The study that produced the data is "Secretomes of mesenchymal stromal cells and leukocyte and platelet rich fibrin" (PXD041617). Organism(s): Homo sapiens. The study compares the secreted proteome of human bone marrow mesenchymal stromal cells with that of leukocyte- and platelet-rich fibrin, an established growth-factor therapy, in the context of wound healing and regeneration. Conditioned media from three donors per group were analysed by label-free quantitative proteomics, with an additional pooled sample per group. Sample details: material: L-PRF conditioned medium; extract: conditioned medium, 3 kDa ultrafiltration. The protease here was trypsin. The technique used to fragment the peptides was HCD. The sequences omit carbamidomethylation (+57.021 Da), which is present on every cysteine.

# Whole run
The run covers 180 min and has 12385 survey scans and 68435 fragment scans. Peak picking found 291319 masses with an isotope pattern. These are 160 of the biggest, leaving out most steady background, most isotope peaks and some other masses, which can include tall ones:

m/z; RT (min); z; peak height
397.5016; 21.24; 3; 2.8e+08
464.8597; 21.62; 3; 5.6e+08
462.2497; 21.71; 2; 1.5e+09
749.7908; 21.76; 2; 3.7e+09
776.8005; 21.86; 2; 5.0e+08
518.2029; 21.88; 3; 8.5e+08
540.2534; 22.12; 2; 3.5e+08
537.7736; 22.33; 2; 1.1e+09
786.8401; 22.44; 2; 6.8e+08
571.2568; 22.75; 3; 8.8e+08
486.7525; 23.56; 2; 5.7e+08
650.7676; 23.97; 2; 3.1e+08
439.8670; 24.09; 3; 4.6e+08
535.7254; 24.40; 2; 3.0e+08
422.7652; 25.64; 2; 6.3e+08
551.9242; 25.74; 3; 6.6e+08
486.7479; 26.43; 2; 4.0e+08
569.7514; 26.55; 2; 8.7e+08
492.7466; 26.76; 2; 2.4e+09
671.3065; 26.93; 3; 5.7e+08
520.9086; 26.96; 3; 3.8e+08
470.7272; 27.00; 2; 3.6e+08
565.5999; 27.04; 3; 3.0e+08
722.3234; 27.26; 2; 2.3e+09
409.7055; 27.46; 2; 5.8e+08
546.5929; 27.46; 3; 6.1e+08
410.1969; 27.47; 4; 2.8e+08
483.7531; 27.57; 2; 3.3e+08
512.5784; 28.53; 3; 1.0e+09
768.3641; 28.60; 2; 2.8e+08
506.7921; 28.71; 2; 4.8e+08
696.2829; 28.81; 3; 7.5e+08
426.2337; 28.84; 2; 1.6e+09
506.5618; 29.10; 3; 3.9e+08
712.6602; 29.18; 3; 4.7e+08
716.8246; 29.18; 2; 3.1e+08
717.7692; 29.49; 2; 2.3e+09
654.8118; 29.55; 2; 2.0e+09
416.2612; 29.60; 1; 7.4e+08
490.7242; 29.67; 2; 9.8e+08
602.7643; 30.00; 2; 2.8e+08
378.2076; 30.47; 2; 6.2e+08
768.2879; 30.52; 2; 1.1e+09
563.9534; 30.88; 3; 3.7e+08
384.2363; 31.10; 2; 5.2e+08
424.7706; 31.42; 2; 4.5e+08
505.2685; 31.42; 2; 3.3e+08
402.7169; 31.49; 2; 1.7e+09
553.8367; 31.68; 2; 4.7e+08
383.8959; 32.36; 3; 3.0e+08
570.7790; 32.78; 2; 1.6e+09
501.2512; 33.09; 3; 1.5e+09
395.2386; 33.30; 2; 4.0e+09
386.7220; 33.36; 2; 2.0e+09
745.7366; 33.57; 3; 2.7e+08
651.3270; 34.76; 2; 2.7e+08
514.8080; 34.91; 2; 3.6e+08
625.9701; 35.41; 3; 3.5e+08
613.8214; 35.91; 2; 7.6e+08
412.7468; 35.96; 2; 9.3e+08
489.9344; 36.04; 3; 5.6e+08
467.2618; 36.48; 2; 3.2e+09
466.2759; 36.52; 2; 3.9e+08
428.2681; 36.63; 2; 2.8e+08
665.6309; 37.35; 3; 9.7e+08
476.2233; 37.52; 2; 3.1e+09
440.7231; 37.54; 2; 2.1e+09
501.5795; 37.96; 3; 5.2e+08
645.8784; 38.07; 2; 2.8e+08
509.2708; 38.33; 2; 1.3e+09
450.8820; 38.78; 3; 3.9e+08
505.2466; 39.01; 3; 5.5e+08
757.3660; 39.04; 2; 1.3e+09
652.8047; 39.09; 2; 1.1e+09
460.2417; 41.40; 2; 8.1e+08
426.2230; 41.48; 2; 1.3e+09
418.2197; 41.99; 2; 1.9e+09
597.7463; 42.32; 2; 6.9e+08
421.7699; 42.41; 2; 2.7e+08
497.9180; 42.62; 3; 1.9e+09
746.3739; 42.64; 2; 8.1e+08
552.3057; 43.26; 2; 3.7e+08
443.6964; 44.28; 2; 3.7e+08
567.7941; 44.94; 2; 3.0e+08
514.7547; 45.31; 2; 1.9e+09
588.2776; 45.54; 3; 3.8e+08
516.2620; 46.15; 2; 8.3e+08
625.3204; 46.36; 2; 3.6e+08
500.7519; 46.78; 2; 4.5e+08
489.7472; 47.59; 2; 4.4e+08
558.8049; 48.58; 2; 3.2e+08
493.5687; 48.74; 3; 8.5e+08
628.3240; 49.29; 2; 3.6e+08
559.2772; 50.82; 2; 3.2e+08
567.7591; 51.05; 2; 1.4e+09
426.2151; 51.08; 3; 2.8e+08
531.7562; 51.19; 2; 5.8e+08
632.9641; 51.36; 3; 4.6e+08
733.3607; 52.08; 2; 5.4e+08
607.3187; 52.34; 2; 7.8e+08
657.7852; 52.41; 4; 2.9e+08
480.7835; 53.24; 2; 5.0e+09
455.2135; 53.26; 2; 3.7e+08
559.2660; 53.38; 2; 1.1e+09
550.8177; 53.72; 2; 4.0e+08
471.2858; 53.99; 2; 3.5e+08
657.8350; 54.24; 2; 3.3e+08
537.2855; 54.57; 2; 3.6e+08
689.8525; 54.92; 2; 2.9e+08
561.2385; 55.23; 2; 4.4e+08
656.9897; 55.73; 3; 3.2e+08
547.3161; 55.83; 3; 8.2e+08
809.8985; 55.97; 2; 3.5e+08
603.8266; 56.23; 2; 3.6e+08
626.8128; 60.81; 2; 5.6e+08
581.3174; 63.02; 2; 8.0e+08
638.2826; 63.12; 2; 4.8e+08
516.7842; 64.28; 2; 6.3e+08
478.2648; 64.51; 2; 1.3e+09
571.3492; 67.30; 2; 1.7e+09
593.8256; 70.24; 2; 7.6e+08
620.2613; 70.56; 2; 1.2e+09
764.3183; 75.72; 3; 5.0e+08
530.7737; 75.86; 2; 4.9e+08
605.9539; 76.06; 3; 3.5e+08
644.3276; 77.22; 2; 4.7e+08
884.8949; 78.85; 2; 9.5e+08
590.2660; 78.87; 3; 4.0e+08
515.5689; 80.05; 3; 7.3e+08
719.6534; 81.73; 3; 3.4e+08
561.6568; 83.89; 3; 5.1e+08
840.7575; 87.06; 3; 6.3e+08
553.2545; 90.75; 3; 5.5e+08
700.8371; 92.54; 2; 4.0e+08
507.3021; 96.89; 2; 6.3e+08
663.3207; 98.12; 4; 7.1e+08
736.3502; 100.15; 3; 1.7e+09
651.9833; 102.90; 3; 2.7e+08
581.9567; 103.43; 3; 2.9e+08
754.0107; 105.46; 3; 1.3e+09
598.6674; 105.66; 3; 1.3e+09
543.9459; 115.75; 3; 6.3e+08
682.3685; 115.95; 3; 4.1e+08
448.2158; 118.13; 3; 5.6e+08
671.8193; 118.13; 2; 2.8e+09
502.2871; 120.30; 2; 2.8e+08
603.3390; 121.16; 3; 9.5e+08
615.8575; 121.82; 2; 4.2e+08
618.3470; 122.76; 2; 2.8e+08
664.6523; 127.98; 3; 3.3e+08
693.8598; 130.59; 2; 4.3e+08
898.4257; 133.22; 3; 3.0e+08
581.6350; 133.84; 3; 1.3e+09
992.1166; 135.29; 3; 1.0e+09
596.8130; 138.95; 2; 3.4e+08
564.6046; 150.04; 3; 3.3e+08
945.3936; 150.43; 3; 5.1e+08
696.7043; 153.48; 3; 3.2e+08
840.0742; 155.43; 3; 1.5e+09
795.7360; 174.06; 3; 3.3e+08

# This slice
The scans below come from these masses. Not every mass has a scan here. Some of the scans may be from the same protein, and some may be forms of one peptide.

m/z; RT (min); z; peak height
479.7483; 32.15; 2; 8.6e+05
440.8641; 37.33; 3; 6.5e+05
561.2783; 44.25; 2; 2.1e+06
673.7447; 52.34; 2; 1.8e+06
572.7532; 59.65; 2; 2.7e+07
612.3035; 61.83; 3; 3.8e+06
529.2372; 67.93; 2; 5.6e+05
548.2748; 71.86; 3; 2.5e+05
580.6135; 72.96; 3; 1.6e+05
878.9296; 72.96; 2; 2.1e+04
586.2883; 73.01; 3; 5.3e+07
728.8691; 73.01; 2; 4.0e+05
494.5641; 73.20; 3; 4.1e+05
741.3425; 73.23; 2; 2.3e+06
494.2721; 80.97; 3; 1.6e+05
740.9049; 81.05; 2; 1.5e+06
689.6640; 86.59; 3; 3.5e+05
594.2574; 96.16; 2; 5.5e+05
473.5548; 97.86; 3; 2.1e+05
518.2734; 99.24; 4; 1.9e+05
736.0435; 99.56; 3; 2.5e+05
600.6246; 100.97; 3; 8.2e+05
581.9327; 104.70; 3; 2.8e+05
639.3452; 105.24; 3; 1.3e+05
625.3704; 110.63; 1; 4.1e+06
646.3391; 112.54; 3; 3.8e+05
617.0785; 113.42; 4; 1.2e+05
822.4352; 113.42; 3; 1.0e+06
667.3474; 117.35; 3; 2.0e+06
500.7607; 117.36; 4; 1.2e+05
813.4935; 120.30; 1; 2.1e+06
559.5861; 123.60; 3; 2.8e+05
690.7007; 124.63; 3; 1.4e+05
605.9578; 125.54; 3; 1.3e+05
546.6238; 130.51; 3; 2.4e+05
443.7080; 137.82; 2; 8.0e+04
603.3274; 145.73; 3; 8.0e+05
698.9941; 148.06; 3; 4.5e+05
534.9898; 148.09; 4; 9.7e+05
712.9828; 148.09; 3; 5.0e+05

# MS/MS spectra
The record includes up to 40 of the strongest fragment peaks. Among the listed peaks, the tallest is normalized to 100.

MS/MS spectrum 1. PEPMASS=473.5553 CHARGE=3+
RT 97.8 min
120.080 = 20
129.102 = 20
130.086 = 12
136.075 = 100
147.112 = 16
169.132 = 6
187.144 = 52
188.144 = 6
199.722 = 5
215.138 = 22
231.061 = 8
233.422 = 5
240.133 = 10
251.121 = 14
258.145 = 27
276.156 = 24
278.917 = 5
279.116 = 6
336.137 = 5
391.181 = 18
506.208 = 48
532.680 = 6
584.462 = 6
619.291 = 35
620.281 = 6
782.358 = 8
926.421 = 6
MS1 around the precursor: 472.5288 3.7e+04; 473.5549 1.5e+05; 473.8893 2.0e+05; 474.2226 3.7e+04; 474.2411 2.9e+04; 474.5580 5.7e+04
Annotation: y(1) (147.112) | y(2) (276.156) | y(3) (391.181) | y(4) (506.208) | y(5) (619.291) | y(6) (782.358) | b(2) (215.138) | y(1)-H2O (129.102) | y(1)-NH3 (130.086) | y(2)-H2O (258.145) | a(2) (187.144) | internal-DD (231.061) | internal-MF-CO (251.121) | internal-MF (279.116) | internal-MFG (336.137) | imm F (120.080) | imm Y (136.075)
Top candidate: TLMFGSYLDDEK
Chance of being right: 99%
Close rivals: nothing close

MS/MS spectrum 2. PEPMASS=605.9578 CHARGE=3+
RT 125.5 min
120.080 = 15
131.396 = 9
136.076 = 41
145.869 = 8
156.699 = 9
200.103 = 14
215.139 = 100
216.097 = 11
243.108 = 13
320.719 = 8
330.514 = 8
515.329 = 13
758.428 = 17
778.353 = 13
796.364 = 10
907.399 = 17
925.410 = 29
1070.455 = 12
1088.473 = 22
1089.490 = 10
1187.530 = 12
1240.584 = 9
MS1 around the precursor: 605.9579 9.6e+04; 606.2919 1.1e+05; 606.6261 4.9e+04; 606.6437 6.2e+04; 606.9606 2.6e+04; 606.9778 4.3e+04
Annotation: y(2) (215.139) | b(7) (796.364) | b(8) (925.410) | b(9) (1088.473) | b(10) (1187.530) | b(7)-H2O (778.353) | b(8)-H2O (907.399) | b(9)-H2O (1070.455) | internal-AQ (200.103) | internal-NT (216.097) | internal-QN (243.108) | imm Y (136.076)
Top candidate: EALDHMVEYVAQNTPV
Chance of being right: 90%
Close rivals: nothing close

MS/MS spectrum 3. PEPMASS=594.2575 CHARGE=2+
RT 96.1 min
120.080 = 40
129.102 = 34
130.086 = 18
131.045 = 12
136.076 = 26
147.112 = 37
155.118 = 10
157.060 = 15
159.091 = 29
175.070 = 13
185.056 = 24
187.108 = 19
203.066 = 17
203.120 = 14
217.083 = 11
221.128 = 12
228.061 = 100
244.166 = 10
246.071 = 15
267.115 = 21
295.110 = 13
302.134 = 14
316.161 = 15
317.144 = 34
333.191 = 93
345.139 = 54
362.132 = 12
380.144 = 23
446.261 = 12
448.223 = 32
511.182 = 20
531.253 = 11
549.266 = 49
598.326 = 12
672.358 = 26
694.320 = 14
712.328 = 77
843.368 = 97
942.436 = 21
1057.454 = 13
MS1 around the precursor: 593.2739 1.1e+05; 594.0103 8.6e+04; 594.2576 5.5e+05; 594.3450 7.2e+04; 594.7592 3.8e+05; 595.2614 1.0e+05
Annotation: y(1) (147.112) | y(2) (333.191) | y(4) (549.266) | y(5) (712.328) | y(6) (843.368) | y(7) (942.436) | y(8) (1057.454) | b(1) (131.045) | b(2) (246.071) | b(3) (345.139) | y(1)-H2O (129.102) | y(1)-NH3 (130.086) | y(2)-NH3 (316.161) | y(4)-H2O (531.253) | y(5)-H2O (694.320) | b(2)-H2O (228.061) | a(3) (317.144) | internal-TD (217.083) | internal-MY-CO (267.115) | internal-MY (295.110) | internal-YTD-H2O (362.132) | internal-YTD (380.144) | internal-MYTD (511.182) | imm Y (136.076) | imm W (159.091)
Top candidate: (+43.01)-SDVMYTDWK
Chance of being right: 90%
Close rivals: nothing close

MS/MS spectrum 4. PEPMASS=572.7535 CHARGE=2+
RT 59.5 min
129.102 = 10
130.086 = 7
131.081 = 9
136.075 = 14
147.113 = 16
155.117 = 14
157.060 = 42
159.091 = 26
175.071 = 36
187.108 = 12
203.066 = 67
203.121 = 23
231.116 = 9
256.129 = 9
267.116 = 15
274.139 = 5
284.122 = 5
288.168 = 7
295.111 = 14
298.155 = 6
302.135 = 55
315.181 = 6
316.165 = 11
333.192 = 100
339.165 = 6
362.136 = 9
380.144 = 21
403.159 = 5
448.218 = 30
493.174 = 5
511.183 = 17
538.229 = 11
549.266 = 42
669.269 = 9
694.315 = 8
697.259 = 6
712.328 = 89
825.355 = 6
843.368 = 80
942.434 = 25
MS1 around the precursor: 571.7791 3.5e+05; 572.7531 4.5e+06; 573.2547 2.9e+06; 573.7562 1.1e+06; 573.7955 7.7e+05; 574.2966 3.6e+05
Against scan 3, the neutral mass is about 43.01 Da lighter. The peaks in common include that scan's y(1), y(2), y(4), y(5), y(6) and y(7). Shifted by that mass: scan 3's b(2) to 203.066, b(3) to 302.135.
Annotation: y(1) (147.113) | y(2) (333.192) | y(3) (448.218) | y(4) (549.266) | y(5) (712.328) | y(6) (843.368) | y(7) (942.434) | b(2) (203.066) | b(3) (302.135) | y(1)-H2O (129.102) | y(1)-NH3 (130.086) | y(2)-H2O (315.181) | y(2)-NH3 (316.165) | y(5)-H2O (694.315) | y(6)-H2O (825.355) | b(3)-H2O (284.122) | a(2) (175.071) | a(3) (274.139) | internal-VM-CO (203.121) | internal-VM (231.116) | internal-MY-CO (267.116) | internal-MY (295.111) | internal-YTD-H2O (362.136) | internal-YTD (380.144) | internal-TDW (403.159) | internal-MYTD (511.183) | imm Y (136.075) | imm W (159.091)
Top candidate: SDVMYTDWK
Chance of being right: 99%
Close rivals: nothing close

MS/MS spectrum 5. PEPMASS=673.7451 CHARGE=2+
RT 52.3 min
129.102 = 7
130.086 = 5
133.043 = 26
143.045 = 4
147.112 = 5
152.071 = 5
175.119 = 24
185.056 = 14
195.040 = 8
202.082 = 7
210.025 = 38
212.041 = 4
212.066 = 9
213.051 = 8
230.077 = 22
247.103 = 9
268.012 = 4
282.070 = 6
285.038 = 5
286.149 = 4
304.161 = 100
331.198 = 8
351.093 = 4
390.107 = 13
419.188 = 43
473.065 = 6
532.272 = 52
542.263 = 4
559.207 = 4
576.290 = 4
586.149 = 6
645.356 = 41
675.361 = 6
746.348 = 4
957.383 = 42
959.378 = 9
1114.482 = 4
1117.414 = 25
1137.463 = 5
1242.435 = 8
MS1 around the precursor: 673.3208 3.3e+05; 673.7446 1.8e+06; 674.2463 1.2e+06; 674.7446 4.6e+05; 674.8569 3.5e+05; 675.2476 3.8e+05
Annotation: y(1) (175.119) | y(2) (304.161) | y(8) (1117.414) | y(8) 2+ (559.207) | b(2) (230.077) | y(2)-H2O (286.149) | b(2)-H2O (212.066) | b(2)-NH3 (213.051) | a(2) (202.082) | imm C(cam) (133.043)
Top candidate: NDFMCDEMER
Chance of being right: 30%
Close rivals: nothing close

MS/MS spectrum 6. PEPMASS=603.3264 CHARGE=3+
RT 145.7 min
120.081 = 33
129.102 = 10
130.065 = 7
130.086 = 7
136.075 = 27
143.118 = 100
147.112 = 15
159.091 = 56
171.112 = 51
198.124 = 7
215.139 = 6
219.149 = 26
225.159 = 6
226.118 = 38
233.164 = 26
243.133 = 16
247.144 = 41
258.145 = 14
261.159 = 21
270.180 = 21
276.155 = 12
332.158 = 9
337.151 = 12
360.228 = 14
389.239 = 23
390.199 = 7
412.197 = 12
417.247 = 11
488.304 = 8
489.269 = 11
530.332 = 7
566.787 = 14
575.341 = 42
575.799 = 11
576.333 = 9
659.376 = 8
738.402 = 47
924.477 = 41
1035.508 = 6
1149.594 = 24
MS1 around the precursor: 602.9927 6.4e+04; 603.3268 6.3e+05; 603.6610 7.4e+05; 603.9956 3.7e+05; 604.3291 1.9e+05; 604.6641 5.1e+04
Annotation: y(1) (147.112) | y(2) (276.155) | y(3) (389.239) | y(4) (488.304) | y(5) (575.341) | y(6) (738.402) | y(7) (924.477) | y(9) (1149.594) | b(2) (171.112) | b(3) (270.180) | b(4) (417.247) | b(5) (530.332) | b(6) (659.376) | y(1)-H2O (129.102) | y(1)-NH3 (130.086) | y(2)-H2O (258.145) | y(8)-NH3 (1035.508) | y(9)-NH3 2+ (566.787) | a(2) (143.118) | internal-PQ-CO (198.124) | internal-LE-CO (215.139) | internal-VF-CO (219.149) | internal-PQ (226.118) | internal-FL-CO (233.164) | internal-LE (243.133) | internal-VF (247.144) | internal-FL (261.159) | internal-VFL (360.228) | internal-FLE (390.199) | internal-PQW (412.197) | internal-VFLE (489.269) | imm F (120.081) | imm Y (136.075) | imm W (159.091)
Top candidate: AVVFLEPQWYSVLEK
Chance of being right: 99%
Close rivals: nothing close

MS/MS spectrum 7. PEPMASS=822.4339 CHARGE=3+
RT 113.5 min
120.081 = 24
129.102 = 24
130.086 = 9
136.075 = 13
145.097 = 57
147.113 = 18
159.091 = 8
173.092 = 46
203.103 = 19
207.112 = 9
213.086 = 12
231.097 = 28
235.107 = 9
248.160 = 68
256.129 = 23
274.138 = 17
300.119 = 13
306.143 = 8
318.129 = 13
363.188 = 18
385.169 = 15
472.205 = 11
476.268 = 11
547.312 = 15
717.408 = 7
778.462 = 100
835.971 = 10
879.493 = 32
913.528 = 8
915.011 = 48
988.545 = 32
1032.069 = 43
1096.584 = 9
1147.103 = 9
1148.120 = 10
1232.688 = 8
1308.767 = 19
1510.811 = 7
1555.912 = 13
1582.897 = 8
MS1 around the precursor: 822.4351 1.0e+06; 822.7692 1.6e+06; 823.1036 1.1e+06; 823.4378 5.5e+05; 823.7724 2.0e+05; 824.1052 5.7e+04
Annotation: y(1) (147.113) | y(2) (248.160) | y(3) (363.188) | y(4) (476.268) | y(5) (547.312) | y(7) (717.408) | y(9) (913.528) | y(11) (1232.688) | y(14) (1555.912) | y(14) 2+ (778.462) | y(15) 2+ (835.971) | y(16) 2+ (879.493) | y(17) 2+ (915.011) | y(18) 2+ (988.545) | y(19) 2+ (1032.069) | y(20) 2+ (1096.584) | y(21) 2+ (1147.103) | b(2) (173.092) | b(3) (274.138) | y(1)-H2O (129.102) | y(1)-NH3 (130.086) | b(3)-H2O (256.129) | b(4)-H2O (385.169) | b(5)-H2O (472.205) | a(2) (145.097) | internal-TE-CO (203.103) | internal-SF-CO (207.112) | internal-DP (213.086) | internal-TE (231.097) | internal-SF (235.107) | internal-SDP (300.119) | internal-SFA (306.143) | internal-TES (318.129) | imm F (120.081) | imm Y (136.075)
Top candidate: TATESFASDPILYRPVAVALDTK
Chance of being right: 99%
Close rivals: nothing close

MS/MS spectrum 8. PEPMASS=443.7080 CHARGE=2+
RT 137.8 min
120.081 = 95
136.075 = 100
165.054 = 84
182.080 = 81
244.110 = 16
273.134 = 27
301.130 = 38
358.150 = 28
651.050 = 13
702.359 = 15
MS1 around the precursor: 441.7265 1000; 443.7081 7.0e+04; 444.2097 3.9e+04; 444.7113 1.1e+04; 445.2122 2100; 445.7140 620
Annotation: y(1) (182.080) | b(2) (301.130) | b(3) (358.150) | a(2) (273.134) | internal-WG (244.110) | imm F (120.081) | imm Y (136.075)
Top candidate: NWGLSFY
Chance of being right: 95%
Close rivals: nothing close

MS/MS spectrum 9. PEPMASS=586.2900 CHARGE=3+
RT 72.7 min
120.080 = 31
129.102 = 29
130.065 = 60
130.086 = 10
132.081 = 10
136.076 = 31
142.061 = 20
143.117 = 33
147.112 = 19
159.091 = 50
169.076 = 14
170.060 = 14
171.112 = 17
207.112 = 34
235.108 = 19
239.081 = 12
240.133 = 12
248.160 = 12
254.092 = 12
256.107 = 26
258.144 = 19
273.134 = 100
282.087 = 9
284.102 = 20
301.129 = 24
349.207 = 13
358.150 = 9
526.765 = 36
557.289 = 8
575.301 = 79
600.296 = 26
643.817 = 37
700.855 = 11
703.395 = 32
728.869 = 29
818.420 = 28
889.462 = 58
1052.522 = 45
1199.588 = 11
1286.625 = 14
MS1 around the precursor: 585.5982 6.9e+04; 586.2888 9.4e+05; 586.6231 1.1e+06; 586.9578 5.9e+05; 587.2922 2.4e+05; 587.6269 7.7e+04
Against scan 8, this peptide measures about 870.45 Da heavier. Recurring here: scan 8's b(2) and b(3). Moved by the same mass: that scan's y(1) to 1052.522 (y(9) here).
Annotation: y(1) (147.112) | y(2) (248.160) | y(3) (349.207) | y(5) (575.301) | y(6) (703.395) | y(7) (818.420) | y(8) (889.462) | y(9) (1052.522) | y(9) 2+ (526.765) | y(10) (1199.588) | y(10) 2+ (600.296) | y(11) (1286.625) | y(11) 2+ (643.817) | y(13) 2+ (728.869) | b(2) (301.129) | b(3) (358.150) | y(1)-H2O (129.102) | y(1)-NH3 (130.086) | y(5)-H2O (557.289) | b(2)-NH3 (284.102) | a(2) (273.134) | internal-GL-CO (143.117) | internal-GL (171.112) | internal-SF-CO (207.112) | internal-SF (235.108) | internal-GLS-H2O (240.133) | internal-GLS (258.144) | imm F (120.080) | imm Y (136.076) | imm W (159.091)
Top candidate: NWGLSFYADKPETTK
Chance of being right: 99%
Close rivals: nothing close

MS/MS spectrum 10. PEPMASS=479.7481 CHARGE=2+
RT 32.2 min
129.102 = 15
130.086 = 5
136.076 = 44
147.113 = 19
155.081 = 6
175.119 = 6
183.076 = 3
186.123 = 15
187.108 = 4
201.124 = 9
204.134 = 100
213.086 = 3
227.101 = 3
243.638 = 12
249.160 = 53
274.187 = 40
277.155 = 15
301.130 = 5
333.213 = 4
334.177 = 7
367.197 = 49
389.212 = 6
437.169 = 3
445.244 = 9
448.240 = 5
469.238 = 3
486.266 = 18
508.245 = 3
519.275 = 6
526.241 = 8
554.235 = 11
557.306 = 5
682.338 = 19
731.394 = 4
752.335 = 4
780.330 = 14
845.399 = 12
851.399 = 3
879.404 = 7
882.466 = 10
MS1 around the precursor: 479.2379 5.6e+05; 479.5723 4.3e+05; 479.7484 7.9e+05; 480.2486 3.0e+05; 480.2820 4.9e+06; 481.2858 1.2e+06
Annotation: y(1) (147.113) | y(3) (333.213) | y(4) (448.240) | y(5) (519.275) | y(6) (682.338) | y(7) (845.399) | b(2) (277.155) | y(1)-H2O (129.102) | y(1)-NH3 (130.086) | a(2) (249.160) | imm Y (136.076)
Top candidate: IYYADSVK
Chance of being right: 99%
Close rivals: nothing close

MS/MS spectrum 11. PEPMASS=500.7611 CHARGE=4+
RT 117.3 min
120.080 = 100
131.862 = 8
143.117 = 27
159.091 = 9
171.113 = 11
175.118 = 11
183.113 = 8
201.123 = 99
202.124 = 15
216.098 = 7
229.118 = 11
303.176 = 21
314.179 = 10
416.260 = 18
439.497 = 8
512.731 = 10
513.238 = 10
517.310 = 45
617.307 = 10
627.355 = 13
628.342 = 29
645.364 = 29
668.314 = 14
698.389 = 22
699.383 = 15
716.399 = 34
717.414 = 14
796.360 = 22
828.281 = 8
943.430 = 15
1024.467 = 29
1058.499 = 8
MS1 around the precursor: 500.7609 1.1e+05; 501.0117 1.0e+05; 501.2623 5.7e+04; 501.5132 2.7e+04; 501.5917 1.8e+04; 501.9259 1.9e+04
Annotation: y(1) (175.118) | y(2) (303.176) | y(3) (416.260) | y(4) (517.310) | y(5) (645.364) | y(6) (716.399) | b(2) (229.118) | b(9) (1024.467) | b(9) 2+ (512.731) | y(5)-H2O (627.355) | y(5)-NH3 (628.342) | y(5)-H2O 2+ (314.179) | y(6)-H2O (698.389) | y(6)-NH3 (699.383) | a(2) (201.123) | imm F (120.080)
Top candidate: DLSSHQLNEFLAQTLQR
Chance of being right: 99%
Close rivals: nothing close

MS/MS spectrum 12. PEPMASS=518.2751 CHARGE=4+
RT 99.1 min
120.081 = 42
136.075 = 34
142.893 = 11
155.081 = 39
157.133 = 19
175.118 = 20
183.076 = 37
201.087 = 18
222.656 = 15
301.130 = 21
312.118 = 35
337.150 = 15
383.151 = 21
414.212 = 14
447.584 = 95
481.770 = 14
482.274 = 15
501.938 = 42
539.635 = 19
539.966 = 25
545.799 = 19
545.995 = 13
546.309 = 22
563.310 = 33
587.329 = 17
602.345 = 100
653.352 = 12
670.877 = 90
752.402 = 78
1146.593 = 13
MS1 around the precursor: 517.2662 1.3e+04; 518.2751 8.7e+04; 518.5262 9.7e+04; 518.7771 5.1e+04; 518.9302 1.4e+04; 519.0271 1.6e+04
Annotation: y(1) (175.118) | y(3) 2+ (222.656) | y(7) 2+ (481.770) | y(8) 2+ (545.799) | y(9) 2+ (602.345) | y(10) 2+ (670.877) | y(10) 3+ (447.584) | y(11) 2+ (752.402) | y(11) 3+ (501.938) | y(12) 3+ (539.635) | y(13) 3+ (563.310) | b(2) (183.076) | b(3) (312.118) | b(4) (383.151) | a(2) (155.081) | internal-AE (201.087) | internal-YH (301.130) | internal-IYH (414.212) | imm F (120.081) | imm Y (136.075) | y(7) 2+ 13C (482.274) | y(12) 3+ 13C (539.966)
Top candidate: (-18.01)-EAEAAIYHLQLFEELRR
Chance of being right: 60%
Close rivals: nothing close

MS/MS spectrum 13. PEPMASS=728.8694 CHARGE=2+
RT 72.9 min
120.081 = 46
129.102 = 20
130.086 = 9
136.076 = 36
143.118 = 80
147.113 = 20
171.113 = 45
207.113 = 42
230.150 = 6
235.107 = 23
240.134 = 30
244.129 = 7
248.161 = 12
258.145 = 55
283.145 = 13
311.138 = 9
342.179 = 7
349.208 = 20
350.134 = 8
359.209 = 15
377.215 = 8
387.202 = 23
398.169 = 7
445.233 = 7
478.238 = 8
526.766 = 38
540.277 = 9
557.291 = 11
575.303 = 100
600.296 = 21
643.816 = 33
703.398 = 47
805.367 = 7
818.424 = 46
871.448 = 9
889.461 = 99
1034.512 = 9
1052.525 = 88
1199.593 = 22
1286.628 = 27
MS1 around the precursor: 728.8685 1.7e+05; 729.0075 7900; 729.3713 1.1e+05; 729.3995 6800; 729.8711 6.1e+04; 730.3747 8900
Relative to scan 9, this peptide measures about 300.12 Da lighter. The two peak together, so the shorter may have broken off the longer in the ion source. The peaks in common include scan 9's y(7), y(8), y(9), y(9) 2+, y(10), y(10) 2+, y(11) and y(11) 2+.
Annotation: y(1) (147.113) | y(2) (248.161) | y(3) (349.208) | y(5) (575.303) | y(6) (703.398) | y(7) (818.424) | y(8) (889.461) | y(8) 2+ (445.233) | y(9) (1052.525) | y(9) 2+ (526.766) | y(10) (1199.593) | y(10) 2+ (600.296) | y(11) (1286.628) | y(11) 2+ (643.816) | b(2) (171.113) | b(3) (258.145) | y(1)-H2O (129.102) | y(1)-NH3 (130.086) | y(5)-H2O (557.291) | y(8)-H2O (871.448) | y(9)-H2O (1034.512) | b(3)-H2O (240.134) | b(4)-H2O (387.202) | a(2) (143.118) | a(3) (230.150) | internal-SF-CO (207.113) | internal-SF (235.107) | internal-DK (244.129) | internal-FY-CO (283.145) | internal-FY (311.138) | internal-YAD (350.134) | internal-SFY (398.169) | imm F (120.081) | imm Y (136.076)
Top candidate: GLSFYADKPETTK
Chance of being right: 99%
Close rivals: nothing close

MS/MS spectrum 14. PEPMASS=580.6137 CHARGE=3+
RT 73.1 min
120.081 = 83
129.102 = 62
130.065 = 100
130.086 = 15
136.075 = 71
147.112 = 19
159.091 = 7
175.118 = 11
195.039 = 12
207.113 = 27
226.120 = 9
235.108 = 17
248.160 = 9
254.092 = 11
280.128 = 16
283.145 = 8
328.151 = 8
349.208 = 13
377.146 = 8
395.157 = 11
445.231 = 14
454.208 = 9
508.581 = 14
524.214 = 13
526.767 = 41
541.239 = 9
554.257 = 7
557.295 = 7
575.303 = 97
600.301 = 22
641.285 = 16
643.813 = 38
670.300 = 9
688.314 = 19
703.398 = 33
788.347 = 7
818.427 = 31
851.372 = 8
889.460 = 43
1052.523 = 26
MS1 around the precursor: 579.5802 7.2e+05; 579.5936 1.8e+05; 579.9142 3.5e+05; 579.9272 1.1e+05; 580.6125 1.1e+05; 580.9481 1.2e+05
Against scan 9, this peptide measures about 17.03 Da lighter. Shared peaks include that scan's y(5), y(6), y(7), y(8), y(9), y(9) 2+, y(10) 2+ and y(11) 2+.
Annotation: y(1) (147.112) | y(2) (248.160) | y(3) (349.208) | y(5) (575.303) | y(6) (703.398) | y(7) (818.427) | y(8) (889.460) | y(8) 2+ (445.231) | y(9) (1052.523) | y(9) 2+ (526.767) | y(10) 2+ (600.301) | y(11) 2+ (643.813) | b(4) (454.208) | b(5) (541.239) | b(6) (688.314) | b(7) (851.372) | y(1)-H2O (129.102) | y(1)-NH3 (130.086) | y(5)-H2O (557.295) | b(5)-NH3 (524.214) | b(6)-H2O (670.300) | internal-SF-CO (207.113) | internal-SF (235.108) | internal-PET (328.151) | imm F (120.081) | imm Y (136.075) | imm W (159.091)
Top candidate: N(-17.03)WGLSFYADKPETTK
Chance of being right: 70%
Close rivals: nothing close

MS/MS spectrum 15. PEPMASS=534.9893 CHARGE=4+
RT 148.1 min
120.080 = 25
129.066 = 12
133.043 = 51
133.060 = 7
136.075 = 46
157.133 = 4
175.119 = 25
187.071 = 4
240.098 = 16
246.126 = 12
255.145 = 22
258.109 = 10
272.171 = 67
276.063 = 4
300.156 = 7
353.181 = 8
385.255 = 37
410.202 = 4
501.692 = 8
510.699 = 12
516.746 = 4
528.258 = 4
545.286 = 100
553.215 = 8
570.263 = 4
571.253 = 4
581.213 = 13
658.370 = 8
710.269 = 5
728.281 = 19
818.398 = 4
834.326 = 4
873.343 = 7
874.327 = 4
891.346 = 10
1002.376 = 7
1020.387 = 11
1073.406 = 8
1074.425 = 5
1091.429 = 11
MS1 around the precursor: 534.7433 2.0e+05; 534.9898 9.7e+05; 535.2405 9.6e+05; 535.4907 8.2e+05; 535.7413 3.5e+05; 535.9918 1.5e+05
Annotation: y(1) (175.119) | y(2) (272.171) | y(3) (385.255) | y(4) (545.286) | y(5) (658.370) | y(6) (818.398) | b(2) (258.109) | b(5) (581.213) | b(6) (728.281) | b(7) (891.346) | b(8) (1020.387) | b(9) (1091.429) | y(2)-NH3 (255.145) | y(4)-NH3 (528.258) | b(2)-H2O (240.098) | b(3)-H2O (353.181) | b(4)-H2O (410.202) | b(6)-H2O (710.269) | b(7)-NH3 (874.327) | b(8)-H2O (1002.376) | b(9)-H2O (1073.406) | a(5) (553.215) | internal-DC (276.063) | internal-ALD (300.156) | imm F (120.080) | imm C(cam) (133.043) | imm Y (136.075)
Top candidate: EQLGEFYEALDCLCIPR with an aluminium ion in place of three protons (+23.958 Da) (unlocalised)
Chance of being right: 90%
Close rivals: nothing close

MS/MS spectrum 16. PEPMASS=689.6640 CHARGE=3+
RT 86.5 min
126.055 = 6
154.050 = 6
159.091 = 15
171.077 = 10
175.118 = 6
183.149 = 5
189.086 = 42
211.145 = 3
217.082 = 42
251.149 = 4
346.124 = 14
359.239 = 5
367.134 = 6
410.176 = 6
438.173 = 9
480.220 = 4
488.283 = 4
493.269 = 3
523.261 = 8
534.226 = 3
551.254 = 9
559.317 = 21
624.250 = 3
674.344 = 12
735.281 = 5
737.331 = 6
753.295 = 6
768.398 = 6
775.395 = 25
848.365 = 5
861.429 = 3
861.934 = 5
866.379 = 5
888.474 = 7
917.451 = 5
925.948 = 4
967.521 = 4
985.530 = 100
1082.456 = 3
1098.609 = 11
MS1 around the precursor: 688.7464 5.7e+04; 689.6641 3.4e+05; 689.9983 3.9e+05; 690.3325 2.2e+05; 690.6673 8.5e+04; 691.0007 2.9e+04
Annotation: y(1) (175.118) | y(3) (359.239) | y(4) (488.283) | y(5) (559.317) | y(6) (674.344) | y(7) (775.395) | y(8) (888.474) | y(9) (985.530) | y(9) 2+ (493.269) | y(10) (1098.609) | y(14) 2+ (768.398) | y(15) 2+ (861.429) | y(16) 2+ (925.948) | b(2) (217.082) | b(3) (346.124) | b(9) (1082.456) | y(9)-H2O (967.521) | y(16)-NH3 2+ (917.451) | a(2) (189.086) | internal-LP-CO (183.149) | internal-LP (211.145) | internal-HL (251.149) | internal-DNH (367.134) | internal-ADNH (438.173) | internal-DNHL (480.220) | imm W (159.091) | y(15) 2+ 13C (861.934)
Top candidate: SEEWADNHLPLTDAELAR
Chance of being right: 99%
Close rivals: nothing close

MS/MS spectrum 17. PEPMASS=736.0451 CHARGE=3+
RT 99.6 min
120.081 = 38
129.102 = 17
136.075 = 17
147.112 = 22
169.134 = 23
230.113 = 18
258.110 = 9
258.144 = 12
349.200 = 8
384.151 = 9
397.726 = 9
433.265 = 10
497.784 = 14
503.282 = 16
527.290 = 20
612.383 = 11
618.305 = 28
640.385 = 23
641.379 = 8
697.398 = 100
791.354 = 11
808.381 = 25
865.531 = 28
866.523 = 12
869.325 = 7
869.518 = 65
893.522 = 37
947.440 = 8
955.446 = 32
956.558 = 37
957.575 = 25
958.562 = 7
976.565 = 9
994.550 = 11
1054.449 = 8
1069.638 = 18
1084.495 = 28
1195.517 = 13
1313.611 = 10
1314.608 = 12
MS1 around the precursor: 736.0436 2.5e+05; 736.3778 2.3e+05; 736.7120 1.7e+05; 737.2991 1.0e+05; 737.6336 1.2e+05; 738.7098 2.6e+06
Annotation: no ion series assigned
Top candidate: unknown

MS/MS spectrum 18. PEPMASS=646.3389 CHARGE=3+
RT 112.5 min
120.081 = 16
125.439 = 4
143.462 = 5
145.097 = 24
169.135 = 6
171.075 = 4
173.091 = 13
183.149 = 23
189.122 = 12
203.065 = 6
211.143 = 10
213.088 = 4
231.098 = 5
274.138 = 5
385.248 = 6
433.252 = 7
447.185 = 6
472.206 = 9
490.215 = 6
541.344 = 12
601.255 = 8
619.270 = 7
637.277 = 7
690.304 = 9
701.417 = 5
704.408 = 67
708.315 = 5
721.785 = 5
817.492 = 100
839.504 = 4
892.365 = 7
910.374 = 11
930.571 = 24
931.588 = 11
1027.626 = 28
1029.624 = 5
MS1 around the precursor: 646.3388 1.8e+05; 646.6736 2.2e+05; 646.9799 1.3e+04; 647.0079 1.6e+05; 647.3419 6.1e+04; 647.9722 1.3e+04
Against scan 7, this peptide measures about 528.28 Da lighter. The peaks in common include that scan's b(2) and b(3). Shifted by that mass: that scan's y(7) to 189.122 (y(2) here), y(9) to 385.248 (y(4) here), y(11) to 704.408 (y(6) here), y(14) to 1027.626 (y(9) here).
Annotation: y(2) (189.122) | y(4) (385.248) | y(5) (541.344) | y(6) (704.408) | y(7) (817.492) | y(8) (930.571) | y(9) (1027.626) | b(2) (173.091) | b(3) (274.138) | b(5) (490.215) | b(6) (637.277) | b(7) (708.315) | b(9) (910.374) | b(5)-H2O (472.206) | b(6)-H2O (619.270) | b(7)-H2O (690.304) | b(9)-H2O (892.365) | a(2) (145.097) | internal-PI-CO (183.149) | internal-SD (203.065) | internal-PI (211.143) | internal-DP (213.088) | internal-TE (231.098) | internal-LYR (433.252) | imm F (120.081)
Top candidate: TATESFASDPILYRPVAV
Chance of being right: 99%
Close rivals: nothing close

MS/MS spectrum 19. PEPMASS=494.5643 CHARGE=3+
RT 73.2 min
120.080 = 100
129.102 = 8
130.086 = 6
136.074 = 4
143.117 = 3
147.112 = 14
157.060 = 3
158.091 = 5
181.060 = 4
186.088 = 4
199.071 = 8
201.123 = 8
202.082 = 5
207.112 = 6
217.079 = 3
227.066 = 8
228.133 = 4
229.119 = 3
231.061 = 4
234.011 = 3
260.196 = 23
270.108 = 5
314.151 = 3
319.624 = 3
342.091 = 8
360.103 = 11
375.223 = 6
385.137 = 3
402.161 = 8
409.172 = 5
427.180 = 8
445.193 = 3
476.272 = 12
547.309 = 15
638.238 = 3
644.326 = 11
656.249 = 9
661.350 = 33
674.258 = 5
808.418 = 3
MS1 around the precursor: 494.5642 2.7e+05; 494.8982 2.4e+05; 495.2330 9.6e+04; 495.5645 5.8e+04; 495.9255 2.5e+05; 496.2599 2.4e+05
Annotation: y(1) (147.112) | y(2) (260.196) | y(3) (375.223) | y(4) (476.272) | y(5) (547.309) | y(6) (661.350) | y(7) (808.418) | b(3) (360.103) | b(6) (674.258) | y(1)-H2O (129.102) | y(1)-NH3 (130.086) | y(6)-NH3 (644.326) | b(2)-H2O (227.066) | b(3)-H2O (342.091) | b(6)-H2O (656.249) | a(2) (217.079) | internal-NA-CO (158.091) | internal-NA (186.088) | internal-DL-CO (201.123) | internal-NS (202.082) | internal-LN (228.133) | internal-DL (229.119) | internal-DD (231.061) | internal-NATD (402.161) | imm F (120.080)
Top candidate: EDDLNSFNATDLK
Chance of being right: 99%
Close rivals: nothing close

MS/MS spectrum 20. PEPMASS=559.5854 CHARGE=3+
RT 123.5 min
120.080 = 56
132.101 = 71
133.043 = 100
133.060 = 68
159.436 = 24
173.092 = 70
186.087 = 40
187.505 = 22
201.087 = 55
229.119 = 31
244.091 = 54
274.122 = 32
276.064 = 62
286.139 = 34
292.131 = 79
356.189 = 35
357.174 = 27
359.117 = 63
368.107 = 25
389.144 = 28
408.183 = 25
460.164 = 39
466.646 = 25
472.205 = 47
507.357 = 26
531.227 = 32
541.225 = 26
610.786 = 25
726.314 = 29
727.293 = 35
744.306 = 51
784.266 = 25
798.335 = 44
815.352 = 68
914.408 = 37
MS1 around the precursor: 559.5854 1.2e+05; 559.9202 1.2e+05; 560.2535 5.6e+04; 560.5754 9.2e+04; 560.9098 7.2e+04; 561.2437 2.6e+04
Annotation: y(1) (132.101) | y(2) (292.131) | b(2) (201.087) | b(5) (460.164) | b(8) (744.306) | b(9) (815.352) | b(10) (914.408) | y(2)-H2O (274.122) | y(3)-H2O (389.144) | b(6)-H2O (541.225) | b(8)-H2O (726.314) | b(8)-NH3 (727.293) | b(9)-NH3 (798.335) | a(2) (173.092) | internal-AN (186.087) | internal-LD (229.119) | internal-DGA (244.091) | internal-DC (276.064) | internal-DVA (286.139) | internal-VANA (356.189) | internal-LDGA (357.174) | internal-DGAD (359.117) | imm C(cam) (133.043)
Top candidate: AEGSDVANAVLDGADCI
Chance of being right: 90%
Close rivals: nothing close

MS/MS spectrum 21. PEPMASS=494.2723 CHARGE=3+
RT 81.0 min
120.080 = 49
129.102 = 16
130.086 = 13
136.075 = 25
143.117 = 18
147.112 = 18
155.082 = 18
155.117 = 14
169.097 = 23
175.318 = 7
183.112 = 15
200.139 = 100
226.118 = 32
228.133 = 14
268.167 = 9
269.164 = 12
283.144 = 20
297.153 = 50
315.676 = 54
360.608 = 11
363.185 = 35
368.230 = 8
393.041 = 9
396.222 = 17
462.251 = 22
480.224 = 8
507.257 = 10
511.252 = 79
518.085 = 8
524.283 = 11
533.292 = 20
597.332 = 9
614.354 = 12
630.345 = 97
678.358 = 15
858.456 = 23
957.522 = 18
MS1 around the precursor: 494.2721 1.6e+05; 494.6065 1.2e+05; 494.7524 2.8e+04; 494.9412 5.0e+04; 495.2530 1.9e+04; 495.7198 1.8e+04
Annotation: y(1) (147.112) | y(3) (363.185) | y(4) (462.251) | y(5) (533.292) | y(6) (630.345) | y(6) 2+ (315.676) | y(8) (858.456) | y(9) (957.522) | b(2) (228.133) | b(6) (524.283) | y(1)-H2O (129.102) | y(1)-NH3 (130.086) | b(6)-NH3 (507.257) | a(2) (200.139) | internal-PG (155.082) | internal-PA (169.097) | internal-PGA (226.118) | internal-LPG (268.167) | internal-PGAA (297.153) | internal-PGAAV (396.222) | internal-PGAAVD (511.252)
Top candidate: NLPGAAVDLPAVSEK
Chance of being right: 99%
Close rivals: nothing close

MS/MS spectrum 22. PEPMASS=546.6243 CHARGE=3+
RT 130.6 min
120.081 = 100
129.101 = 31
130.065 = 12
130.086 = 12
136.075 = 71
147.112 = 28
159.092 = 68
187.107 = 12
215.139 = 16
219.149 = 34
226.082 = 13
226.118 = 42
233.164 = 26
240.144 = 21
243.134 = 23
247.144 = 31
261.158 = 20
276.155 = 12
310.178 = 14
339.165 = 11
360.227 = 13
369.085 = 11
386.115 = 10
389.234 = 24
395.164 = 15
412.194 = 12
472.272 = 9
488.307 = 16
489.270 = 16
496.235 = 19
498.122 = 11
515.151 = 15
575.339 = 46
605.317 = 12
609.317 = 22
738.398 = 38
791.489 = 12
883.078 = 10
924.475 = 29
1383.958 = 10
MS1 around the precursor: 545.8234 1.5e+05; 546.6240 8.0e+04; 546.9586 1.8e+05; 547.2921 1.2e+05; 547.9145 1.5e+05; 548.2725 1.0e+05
Compared with scan 6, this peptide measures about 170.11 Da lighter. The peaks in common include that scan's y(1), y(2), y(3), y(4), y(5), y(6) and y(7). Shifted by that mass: scan 6's b(4) to 247.144 (b(2) here), b(5) to 360.227 (b(3) here), b(6) to 489.270 (b(4) here).
Annotation: y(1) (147.112) | y(2) (276.155) | y(3) (389.234) | y(4) (488.307) | y(5) (575.339) | y(6) (738.398) | y(7) (924.475) | b(2) (247.144) | b(3) (360.227) | b(4) (489.270) | y(1)-H2O (129.101) | y(1)-NH3 (130.086) | a(2) (219.149) | internal-SV (187.107) | internal-LE-CO (215.139) | internal-PQ (226.118) | internal-FL-CO (233.164) | internal-LE (243.134) | internal-FL (261.158) | internal-PQW (412.194) | imm F (120.081) | imm Y (136.075) | imm W (159.092)
Top candidate: VFLEPQWYSVLEK
Chance of being right: 99%
Close rivals: nothing close

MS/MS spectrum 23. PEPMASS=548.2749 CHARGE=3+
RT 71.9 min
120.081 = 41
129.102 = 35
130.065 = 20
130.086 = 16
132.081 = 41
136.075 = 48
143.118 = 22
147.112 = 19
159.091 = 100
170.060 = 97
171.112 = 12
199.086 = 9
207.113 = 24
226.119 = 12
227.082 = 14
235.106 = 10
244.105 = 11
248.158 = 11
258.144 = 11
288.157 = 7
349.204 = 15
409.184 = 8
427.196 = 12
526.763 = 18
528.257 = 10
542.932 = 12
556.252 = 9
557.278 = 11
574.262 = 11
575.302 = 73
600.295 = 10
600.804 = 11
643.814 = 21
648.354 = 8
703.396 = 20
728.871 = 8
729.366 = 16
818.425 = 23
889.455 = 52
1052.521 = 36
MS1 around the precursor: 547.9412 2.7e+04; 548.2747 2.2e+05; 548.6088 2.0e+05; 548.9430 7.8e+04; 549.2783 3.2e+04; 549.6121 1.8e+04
Compared with scan 9, the neutral mass is about 114.05 Da lighter. Shared peaks include that scan's y(6), y(7), y(8), y(9), y(9) 2+, y(10) 2+, y(11) 2+ and y(13) 2+. Shifted by that mass: that scan's b(3) to 244.105 (b(2) here).
Annotation: y(1) (147.112) | y(2) (248.158) | y(3) (349.204) | y(5) (575.302) | y(5) 2+ (288.157) | y(6) (703.396) | y(7) (818.425) | y(8) (889.455) | y(9) (1052.521) | y(9) 2+ (526.763) | y(10) 2+ (600.295) | y(11) 2+ (643.814) | y(13) 2+ (728.871) | b(2) (244.105) | y(1)-H2O (129.102) | y(1)-NH3 (130.086) | internal-GL-CO (143.118) | internal-GL (171.112) | internal-SF-CO (207.113) | internal-SF (235.106) | internal-GLS (258.144) | imm F (120.081) | imm Y (136.075) | imm W (159.091)
Top candidate: WGLSFYADKPETTK
Chance of being right: 99%
Close rivals: nothing close

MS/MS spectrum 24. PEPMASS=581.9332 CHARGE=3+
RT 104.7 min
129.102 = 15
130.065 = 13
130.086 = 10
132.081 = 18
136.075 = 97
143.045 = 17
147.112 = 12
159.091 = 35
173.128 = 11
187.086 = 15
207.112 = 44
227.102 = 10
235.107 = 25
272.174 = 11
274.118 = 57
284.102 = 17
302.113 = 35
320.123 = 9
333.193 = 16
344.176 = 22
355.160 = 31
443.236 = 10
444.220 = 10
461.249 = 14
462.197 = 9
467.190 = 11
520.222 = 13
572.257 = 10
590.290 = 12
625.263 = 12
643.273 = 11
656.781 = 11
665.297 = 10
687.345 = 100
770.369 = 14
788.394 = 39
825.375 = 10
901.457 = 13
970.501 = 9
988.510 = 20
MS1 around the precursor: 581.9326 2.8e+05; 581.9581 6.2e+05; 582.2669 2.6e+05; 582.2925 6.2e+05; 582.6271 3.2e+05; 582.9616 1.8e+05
Annotation: y(1) (147.112) | y(4) (520.222) | y(6) (770.369) | y(9) 2+ (572.257) | y(10) 2+ (665.297) | b(2) (302.113) | y(1)-H2O (129.102) | y(1)-NH3 (130.086) | y(10)-NH3 2+ (656.781) | b(2)-H2O (284.102) | b(6)-H2O (825.375) | a(2) (274.118) | imm W (159.091)
Top candidate: DWIWNQMHIDEEK
Chance of being right: 99%
Close rivals: nothing close
Likely co-fragmented peptide: YAASSYLSLTPEQWK/3 at m/z 581.96, with b(2) (235.107) | y(2) (333.193) | y(3) (461.249) | y(4) (590.290) | b(6) (643.273) | y(5) (687.345) | y(6) (788.394) | y(8) (988.510)

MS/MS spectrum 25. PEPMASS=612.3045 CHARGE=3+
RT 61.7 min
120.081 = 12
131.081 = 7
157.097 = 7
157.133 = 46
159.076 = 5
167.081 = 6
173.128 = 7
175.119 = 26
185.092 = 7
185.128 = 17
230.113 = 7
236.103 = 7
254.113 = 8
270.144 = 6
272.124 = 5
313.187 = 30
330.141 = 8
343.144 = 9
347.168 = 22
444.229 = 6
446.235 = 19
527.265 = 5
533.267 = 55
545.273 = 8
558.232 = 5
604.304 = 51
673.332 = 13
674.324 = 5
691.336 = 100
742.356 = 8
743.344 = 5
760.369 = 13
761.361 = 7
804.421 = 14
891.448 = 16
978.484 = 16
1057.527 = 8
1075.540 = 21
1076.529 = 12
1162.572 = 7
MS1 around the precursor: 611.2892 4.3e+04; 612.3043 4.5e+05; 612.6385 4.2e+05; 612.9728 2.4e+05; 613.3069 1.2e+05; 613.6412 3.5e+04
Annotation: y(1) (175.119) | y(3) (347.168) | y(4) (446.235) | y(5) (533.267) | y(6) (604.304) | y(7) (691.336) | y(8) (804.421) | y(9) (891.448) | y(10) (978.484) | y(11) (1075.540) | y(12) (1162.572) | b(2) (185.128) | b(3) (313.187) | b(4) (444.229) | b(5) (545.273) | b(6) (673.332) | b(7) (760.369) | y(3)-NH3 (330.141) | y(11)-H2O (1057.527) | b(5)-H2O (527.265) | b(7)-H2O (742.356) | b(7)-NH3 (743.344) | a(2) (157.133) | internal-SA-CO (131.081) | internal-VG (157.097) | internal-SA (159.076) | internal-SP-H2O (167.081) | internal-SP (185.092) | internal-TQ (230.113) | internal-SPS-H2O (254.113) | internal-SPS (272.124)
Top candidate: AIQMTQSPSSLSASVGDR
Chance of being right: 99%
Close rivals: nothing close

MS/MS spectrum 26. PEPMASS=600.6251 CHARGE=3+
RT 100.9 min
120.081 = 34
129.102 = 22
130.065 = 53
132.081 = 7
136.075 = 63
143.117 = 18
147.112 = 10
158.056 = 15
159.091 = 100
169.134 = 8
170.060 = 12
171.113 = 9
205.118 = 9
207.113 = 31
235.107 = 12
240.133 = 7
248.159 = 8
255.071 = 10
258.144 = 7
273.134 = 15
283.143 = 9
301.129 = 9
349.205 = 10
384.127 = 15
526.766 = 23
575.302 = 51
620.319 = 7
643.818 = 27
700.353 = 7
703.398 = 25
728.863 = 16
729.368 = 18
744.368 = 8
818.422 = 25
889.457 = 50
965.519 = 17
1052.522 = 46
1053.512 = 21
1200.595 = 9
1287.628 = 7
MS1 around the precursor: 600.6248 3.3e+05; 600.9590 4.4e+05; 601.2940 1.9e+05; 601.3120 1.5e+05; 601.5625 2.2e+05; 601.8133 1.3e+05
Against scan 9, this peptide measures about 43.01 Da heavier. The peaks in common include that scan's y(5), y(6), y(7), y(8), y(9), y(9) 2+, y(11) 2+ and y(13) 2+.
Annotation: y(1) (147.112) | y(2) (248.159) | y(3) (349.205) | y(5) (575.302) | y(6) (703.398) | y(7) (818.422) | y(8) (889.457) | y(9) (1052.522) | y(9) 2+ (526.766) | y(11) 2+ (643.818) | y(12) 2+ (700.353) | y(13) 2+ (728.863) | b(1) (158.056) | y(1)-H2O (129.102) | b(3)-NH3 (384.127) | internal-GL-CO (143.117) | internal-GL (171.113) | internal-SF-CO (207.113) | internal-SF (235.107) | internal-GLS-H2O (240.133) | internal-GLS (258.144) | imm F (120.081) | imm Y (136.075) | imm W (159.091) | y(13) 2+ 13C (729.368)
Top candidate: (+43.01)-NWGLSFYADKPETTK
Chance of being right: 85%
Close rivals: nothing close

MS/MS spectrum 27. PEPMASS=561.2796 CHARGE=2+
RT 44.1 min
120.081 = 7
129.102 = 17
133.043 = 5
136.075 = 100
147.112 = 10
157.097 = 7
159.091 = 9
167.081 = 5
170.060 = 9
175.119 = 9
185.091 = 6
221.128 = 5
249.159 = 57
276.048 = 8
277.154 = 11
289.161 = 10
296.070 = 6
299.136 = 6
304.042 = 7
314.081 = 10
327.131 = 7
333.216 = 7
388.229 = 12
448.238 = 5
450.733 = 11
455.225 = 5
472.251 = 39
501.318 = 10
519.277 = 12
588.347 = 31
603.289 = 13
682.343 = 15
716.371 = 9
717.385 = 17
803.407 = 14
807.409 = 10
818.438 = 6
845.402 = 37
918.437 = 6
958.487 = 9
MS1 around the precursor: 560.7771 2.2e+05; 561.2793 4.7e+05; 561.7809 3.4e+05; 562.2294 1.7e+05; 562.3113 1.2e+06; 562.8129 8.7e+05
Compared with scan 10, the neutral mass is about 163.06 Da heavier. Shared peaks include that scan's y(1), y(3), y(4), y(5), y(6) and y(7).
Annotation: y(1) (147.112) | y(3) (333.216) | y(4) (448.238) | y(5) (519.277) | y(6) (682.343) | y(7) (845.402) | y(8) (958.487) | b(2) (277.154) | b(4) (603.289) | y(1)-H2O (129.102) | a(2) (249.159) | internal-YY-CO (299.136) | internal-YY (327.131) | imm Y (136.075)
Top candidate: YIYYADSVK
Chance of being right: 99%
Close rivals: nothing close

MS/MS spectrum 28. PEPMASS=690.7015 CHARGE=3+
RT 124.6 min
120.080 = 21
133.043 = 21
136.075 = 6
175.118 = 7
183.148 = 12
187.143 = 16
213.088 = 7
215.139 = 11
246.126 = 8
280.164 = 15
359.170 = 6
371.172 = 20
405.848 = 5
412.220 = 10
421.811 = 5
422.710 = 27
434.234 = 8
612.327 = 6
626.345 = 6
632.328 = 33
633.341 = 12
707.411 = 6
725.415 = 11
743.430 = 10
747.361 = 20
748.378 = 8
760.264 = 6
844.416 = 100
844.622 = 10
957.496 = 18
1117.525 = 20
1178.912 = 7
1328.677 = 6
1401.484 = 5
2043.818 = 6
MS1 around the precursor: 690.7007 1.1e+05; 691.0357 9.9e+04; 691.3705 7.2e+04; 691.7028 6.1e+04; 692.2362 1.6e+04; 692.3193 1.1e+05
Annotation: y(1) (175.118) | y(6) (632.328) | y(7) (747.361) | y(8) (844.416) | y(8) 2+ (422.710) | y(9) (957.496) | y(10) (1117.525) | b(2) (215.139) | b(7) (743.430) | b(4)-H2O (412.220) | b(6)-H2O (626.345) | b(7)-H2O (725.415) | a(2) (187.143) | internal-PD (213.088) | internal-PIC (371.172) | imm C(cam) (133.043)
Top candidate: TLSQTIVPICLPDSGLAER
Chance of being right: 90%
Close rivals: nothing close

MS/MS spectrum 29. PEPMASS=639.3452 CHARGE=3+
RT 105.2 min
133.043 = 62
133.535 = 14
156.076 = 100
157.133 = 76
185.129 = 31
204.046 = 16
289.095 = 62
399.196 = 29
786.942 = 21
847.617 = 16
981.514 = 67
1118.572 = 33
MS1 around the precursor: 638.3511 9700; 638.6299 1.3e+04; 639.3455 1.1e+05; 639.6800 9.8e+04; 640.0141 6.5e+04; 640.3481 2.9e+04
Annotation: y(1) (156.076) | y(4) (399.196) | y(9) (981.514) | y(10) (1118.572) | b(2) (185.129) | a(2) (157.133) | internal-ACG (289.095) | imm C(cam) (133.043)
Top candidate: LACGAVLIHPSWVLTAAH
Chance of being right: 90%
Close rivals: nothing close

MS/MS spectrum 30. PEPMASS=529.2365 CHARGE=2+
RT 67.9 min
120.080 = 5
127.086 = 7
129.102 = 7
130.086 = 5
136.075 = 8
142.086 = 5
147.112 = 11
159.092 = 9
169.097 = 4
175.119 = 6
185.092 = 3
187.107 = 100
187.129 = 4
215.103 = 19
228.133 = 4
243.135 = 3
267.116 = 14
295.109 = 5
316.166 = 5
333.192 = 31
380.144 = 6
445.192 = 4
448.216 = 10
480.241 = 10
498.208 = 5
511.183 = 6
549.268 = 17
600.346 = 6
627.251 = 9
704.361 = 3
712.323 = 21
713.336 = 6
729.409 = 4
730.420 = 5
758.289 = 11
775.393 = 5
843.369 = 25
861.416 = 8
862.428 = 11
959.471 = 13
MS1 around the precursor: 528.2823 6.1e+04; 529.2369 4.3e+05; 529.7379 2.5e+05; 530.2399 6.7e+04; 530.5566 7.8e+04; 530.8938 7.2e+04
Against scan 4, this peptide measures about 87.03 Da lighter. The peaks in common include that scan's y(1), y(2), y(3), y(4), y(5) and y(6). Moved by the same mass: scan 4's b(3) to 215.103 (b(2) here).
Annotation: y(1) (147.112) | y(2) (333.192) | y(3) (448.216) | y(4) (549.268) | y(5) (712.323) | y(6) (843.369) | b(2) (215.103) | y(1)-H2O (129.102) | y(1)-NH3 (130.086) | y(2)-NH3 (316.166) | a(2) (187.107) | internal-MY-CO (267.116) | internal-MY (295.109) | internal-YTD (380.144) | internal-MYTD (511.183) | imm Y (136.075) | imm W (159.092)
Top candidate: DVMYTDWK
Chance of being right: 99%
Close rivals: nothing close

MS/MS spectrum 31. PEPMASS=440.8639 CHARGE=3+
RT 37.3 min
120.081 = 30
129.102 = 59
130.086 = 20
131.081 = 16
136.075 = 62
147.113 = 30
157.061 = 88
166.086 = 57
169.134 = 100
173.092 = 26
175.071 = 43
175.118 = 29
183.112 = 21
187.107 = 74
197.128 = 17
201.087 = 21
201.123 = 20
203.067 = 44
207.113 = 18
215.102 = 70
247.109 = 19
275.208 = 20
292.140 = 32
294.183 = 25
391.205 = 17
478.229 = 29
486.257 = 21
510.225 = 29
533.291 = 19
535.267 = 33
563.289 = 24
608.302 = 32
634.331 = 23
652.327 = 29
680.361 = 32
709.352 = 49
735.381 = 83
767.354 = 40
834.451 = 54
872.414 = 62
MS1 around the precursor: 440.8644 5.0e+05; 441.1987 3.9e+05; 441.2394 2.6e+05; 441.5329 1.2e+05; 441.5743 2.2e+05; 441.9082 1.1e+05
Annotation: y(1) (147.113) | y(2) (275.208) | y(4) (608.302) | y(5) (709.352) | y(6) (872.414) | y(7) 2+ (510.225) | b(2) (203.067) | y(1)-H2O (129.102) | y(1)-NH3 (130.086) | y(7)-CH4SO 2+ (478.229) | a(2) (175.071) | imm Y (136.075)
Top candidate: SDVM(+15.99)YTDW(+31.99)KK
Chance of being right: 90%
Close rivals: nothing close

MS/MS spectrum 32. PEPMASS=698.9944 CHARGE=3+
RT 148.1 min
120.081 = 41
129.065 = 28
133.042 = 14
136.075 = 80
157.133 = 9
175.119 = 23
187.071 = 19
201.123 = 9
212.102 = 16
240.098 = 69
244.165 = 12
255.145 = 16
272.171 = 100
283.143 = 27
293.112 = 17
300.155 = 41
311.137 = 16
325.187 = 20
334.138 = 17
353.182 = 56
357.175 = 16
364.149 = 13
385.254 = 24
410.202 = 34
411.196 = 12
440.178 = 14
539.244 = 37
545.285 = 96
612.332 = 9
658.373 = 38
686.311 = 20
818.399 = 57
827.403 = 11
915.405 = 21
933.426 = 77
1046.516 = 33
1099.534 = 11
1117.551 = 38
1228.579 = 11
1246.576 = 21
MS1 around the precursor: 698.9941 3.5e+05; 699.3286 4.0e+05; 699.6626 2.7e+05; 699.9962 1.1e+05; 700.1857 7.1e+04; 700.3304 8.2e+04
Against scan 15, this peptide measures about 41.97 Da lighter. Shared peaks include scan 15's y(1), y(2), y(3), y(4), y(5) and y(6). Shifted by that mass: scan 15's b(5) to 539.244, b(6) to 686.311.
Annotation: y(1) (175.119) | y(2) (272.171) | y(3) (385.254) | y(4) (545.285) | y(5) (658.373) | y(6) (818.399) | y(7) (933.426) | y(8) (1046.516) | y(9) (1117.551) | b(2) (240.098) | b(3) (353.182) | b(4) (410.202) | b(5) (539.244) | b(6) (686.311) | y(2)-NH3 (255.145) | y(9)-H2O (1099.534) | y(10)-H2O (1228.579) | a(2) (212.102) | a(3) (325.187) | internal-GE (187.071) | internal-FY-CO (283.143) | internal-YE (293.112) | internal-LGE (300.155) | internal-FY (311.137) | internal-GEF (334.138) | internal-YEA (364.149) | internal-EFY (440.178) | imm F (120.081) | imm C(cam) (133.042) | imm Y (136.075)
Top candidate: (-18.01)-EQLGEFYEALDCLCIPR
Chance of being right: 75%
Close rivals: nothing close

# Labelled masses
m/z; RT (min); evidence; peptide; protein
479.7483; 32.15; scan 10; IYYADSVK; IGHV3-21 (or a close relative)
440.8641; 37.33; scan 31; SDVM(+15.99)YTDW(+31.99)KK; ORM2
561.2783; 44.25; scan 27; YIYYADSVK; IGHV3-21
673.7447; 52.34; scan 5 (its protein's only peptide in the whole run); NDFMCDEMER (only a guess); TCP1, if the peptide is right (rests on one peptide)
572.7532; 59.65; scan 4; SDVMYTDWK; ORM2
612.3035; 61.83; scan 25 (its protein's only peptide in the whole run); AIQMTQSPSSLSASVGDR; IGKV1-6 (rests on one peptide)
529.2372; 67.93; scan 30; DVMYTDWK; ORM2
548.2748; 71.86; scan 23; WGLSFYADKPETTK; ORM2
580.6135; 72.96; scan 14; N(-17.03)WGLSFYADKPETTK (uncertain); ORM2, if the peptide is right
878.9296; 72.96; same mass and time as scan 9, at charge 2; NWGLSFYADKPETTK; ORM2
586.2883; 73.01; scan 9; NWGLSFYADKPETTK; ORM2
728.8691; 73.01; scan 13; GLSFYADKPETTK; ORM2
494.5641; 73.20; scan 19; EDDLNSFNATDLK; LTA4H
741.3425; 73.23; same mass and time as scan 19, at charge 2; EDDLNSFNATDLK; LTA4H
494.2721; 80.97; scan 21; NLPGAAVDLPAVSEK; PKM
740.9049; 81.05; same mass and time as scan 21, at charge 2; NLPGAAVDLPAVSEK; PKM
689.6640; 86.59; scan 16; SEEWADNHLPLTDAELAR; PLIN3
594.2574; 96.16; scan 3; (+43.01)-SDVMYTDWK; ORM2
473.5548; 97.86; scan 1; TLMFGSYLDDEK; ORM2
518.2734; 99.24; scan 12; (-18.01)-EAEAAIYHLQLFEELRR (uncertain); PKM, if the peptide is right
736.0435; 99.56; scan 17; not assigned; -
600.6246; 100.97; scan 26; (+43.01)-NWGLSFYADKPETTK; ORM2
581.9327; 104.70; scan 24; DWIWNQMHIDEEK; CDH5
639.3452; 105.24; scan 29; LACGAVLIHPSWVLTAAH; PROC
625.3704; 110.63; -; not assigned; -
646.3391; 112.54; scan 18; TATESFASDPILYRPVAV; PKM
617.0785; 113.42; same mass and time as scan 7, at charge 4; TATESFASDPILYRPVAVALDTK; PKM
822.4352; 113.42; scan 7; TATESFASDPILYRPVAVALDTK; PKM
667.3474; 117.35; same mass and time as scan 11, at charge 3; DLSSHQLNEFLAQTLQR; LTA4H
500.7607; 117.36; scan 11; DLSSHQLNEFLAQTLQR; LTA4H
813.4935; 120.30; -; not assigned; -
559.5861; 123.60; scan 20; AEGSDVANAVLDGADCI; PKM
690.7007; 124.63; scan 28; TLSQTIVPICLPDSGLAER; PROC
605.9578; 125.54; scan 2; EALDHMVEYVAQNTPV; PLIN3
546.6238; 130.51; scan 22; VFLEPQWYSVLEK; FCGR3B
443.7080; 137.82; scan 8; NWGLSFY; ORM2
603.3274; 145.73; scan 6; AVVFLEPQWYSVLEK; FCGR3B
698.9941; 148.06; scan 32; (-18.01)-EQLGEFYEALDCLCIPR (uncertain); ORM2, if the peptide is right
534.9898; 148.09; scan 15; EQLGEFYEALDCLCIPR plus an aluminium ion in place of three protons (+23.958 Da), site not determined; ORM2
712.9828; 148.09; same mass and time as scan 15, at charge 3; EQLGEFYEALDCLCIPR, carrying an aluminium ion in place of three protons (+23.958 Da) at an undetermined site; ORM2

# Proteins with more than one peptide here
- Scans 1, 3, 4, 8, 9, 13, 15, 23, 26, 30 and 31: 9 peptides of Alpha-1-acid glycoprotein 2 (ORM2, P19652). These scans cover residues 127-180 of its 201 residues. Scans 14 and 32 may belong here too.
- Scans 2 and 16: 2 peptides of Perilipin-3 (PLIN3, O60664). These scans cover residues 196-213 and 399-414 of its 434 residues.
- Scans 6 and 22: 2 peptides of Low affinity immunoglobulin gamma Fc region receptor III-B (FCGR3B, O75015). These scans cover residues 26-40 of its 233 residues.
- Scans 7, 18, 20 and 21: 4 peptides of Pyruvate kinase PKM (PKM, P14618). These scans cover residues 93-115, 210-224 and 343-359 of its 531 residues. Scan 12 may belong here too.
- Scans 10 and 27: 2 peptides of Immunoglobulin heavy variable 3-21 (IGHV3-21, A0A0B4J1V1). These scans cover residues 76-84 of its 117 residues. 1 of the peptides could also come from a close relative.
- Scans 11 and 19: 2 peptides of Leukotriene A-4 hydrolase (LTA4H, P09960). These scans cover residues 481-510 of its 611 residues.
- Scans 28 and 29: 2 peptides of Vitamin K-dependent protein C (PROC, P04070). These scans cover residues 236-253 and 310-328 of its 461 residues.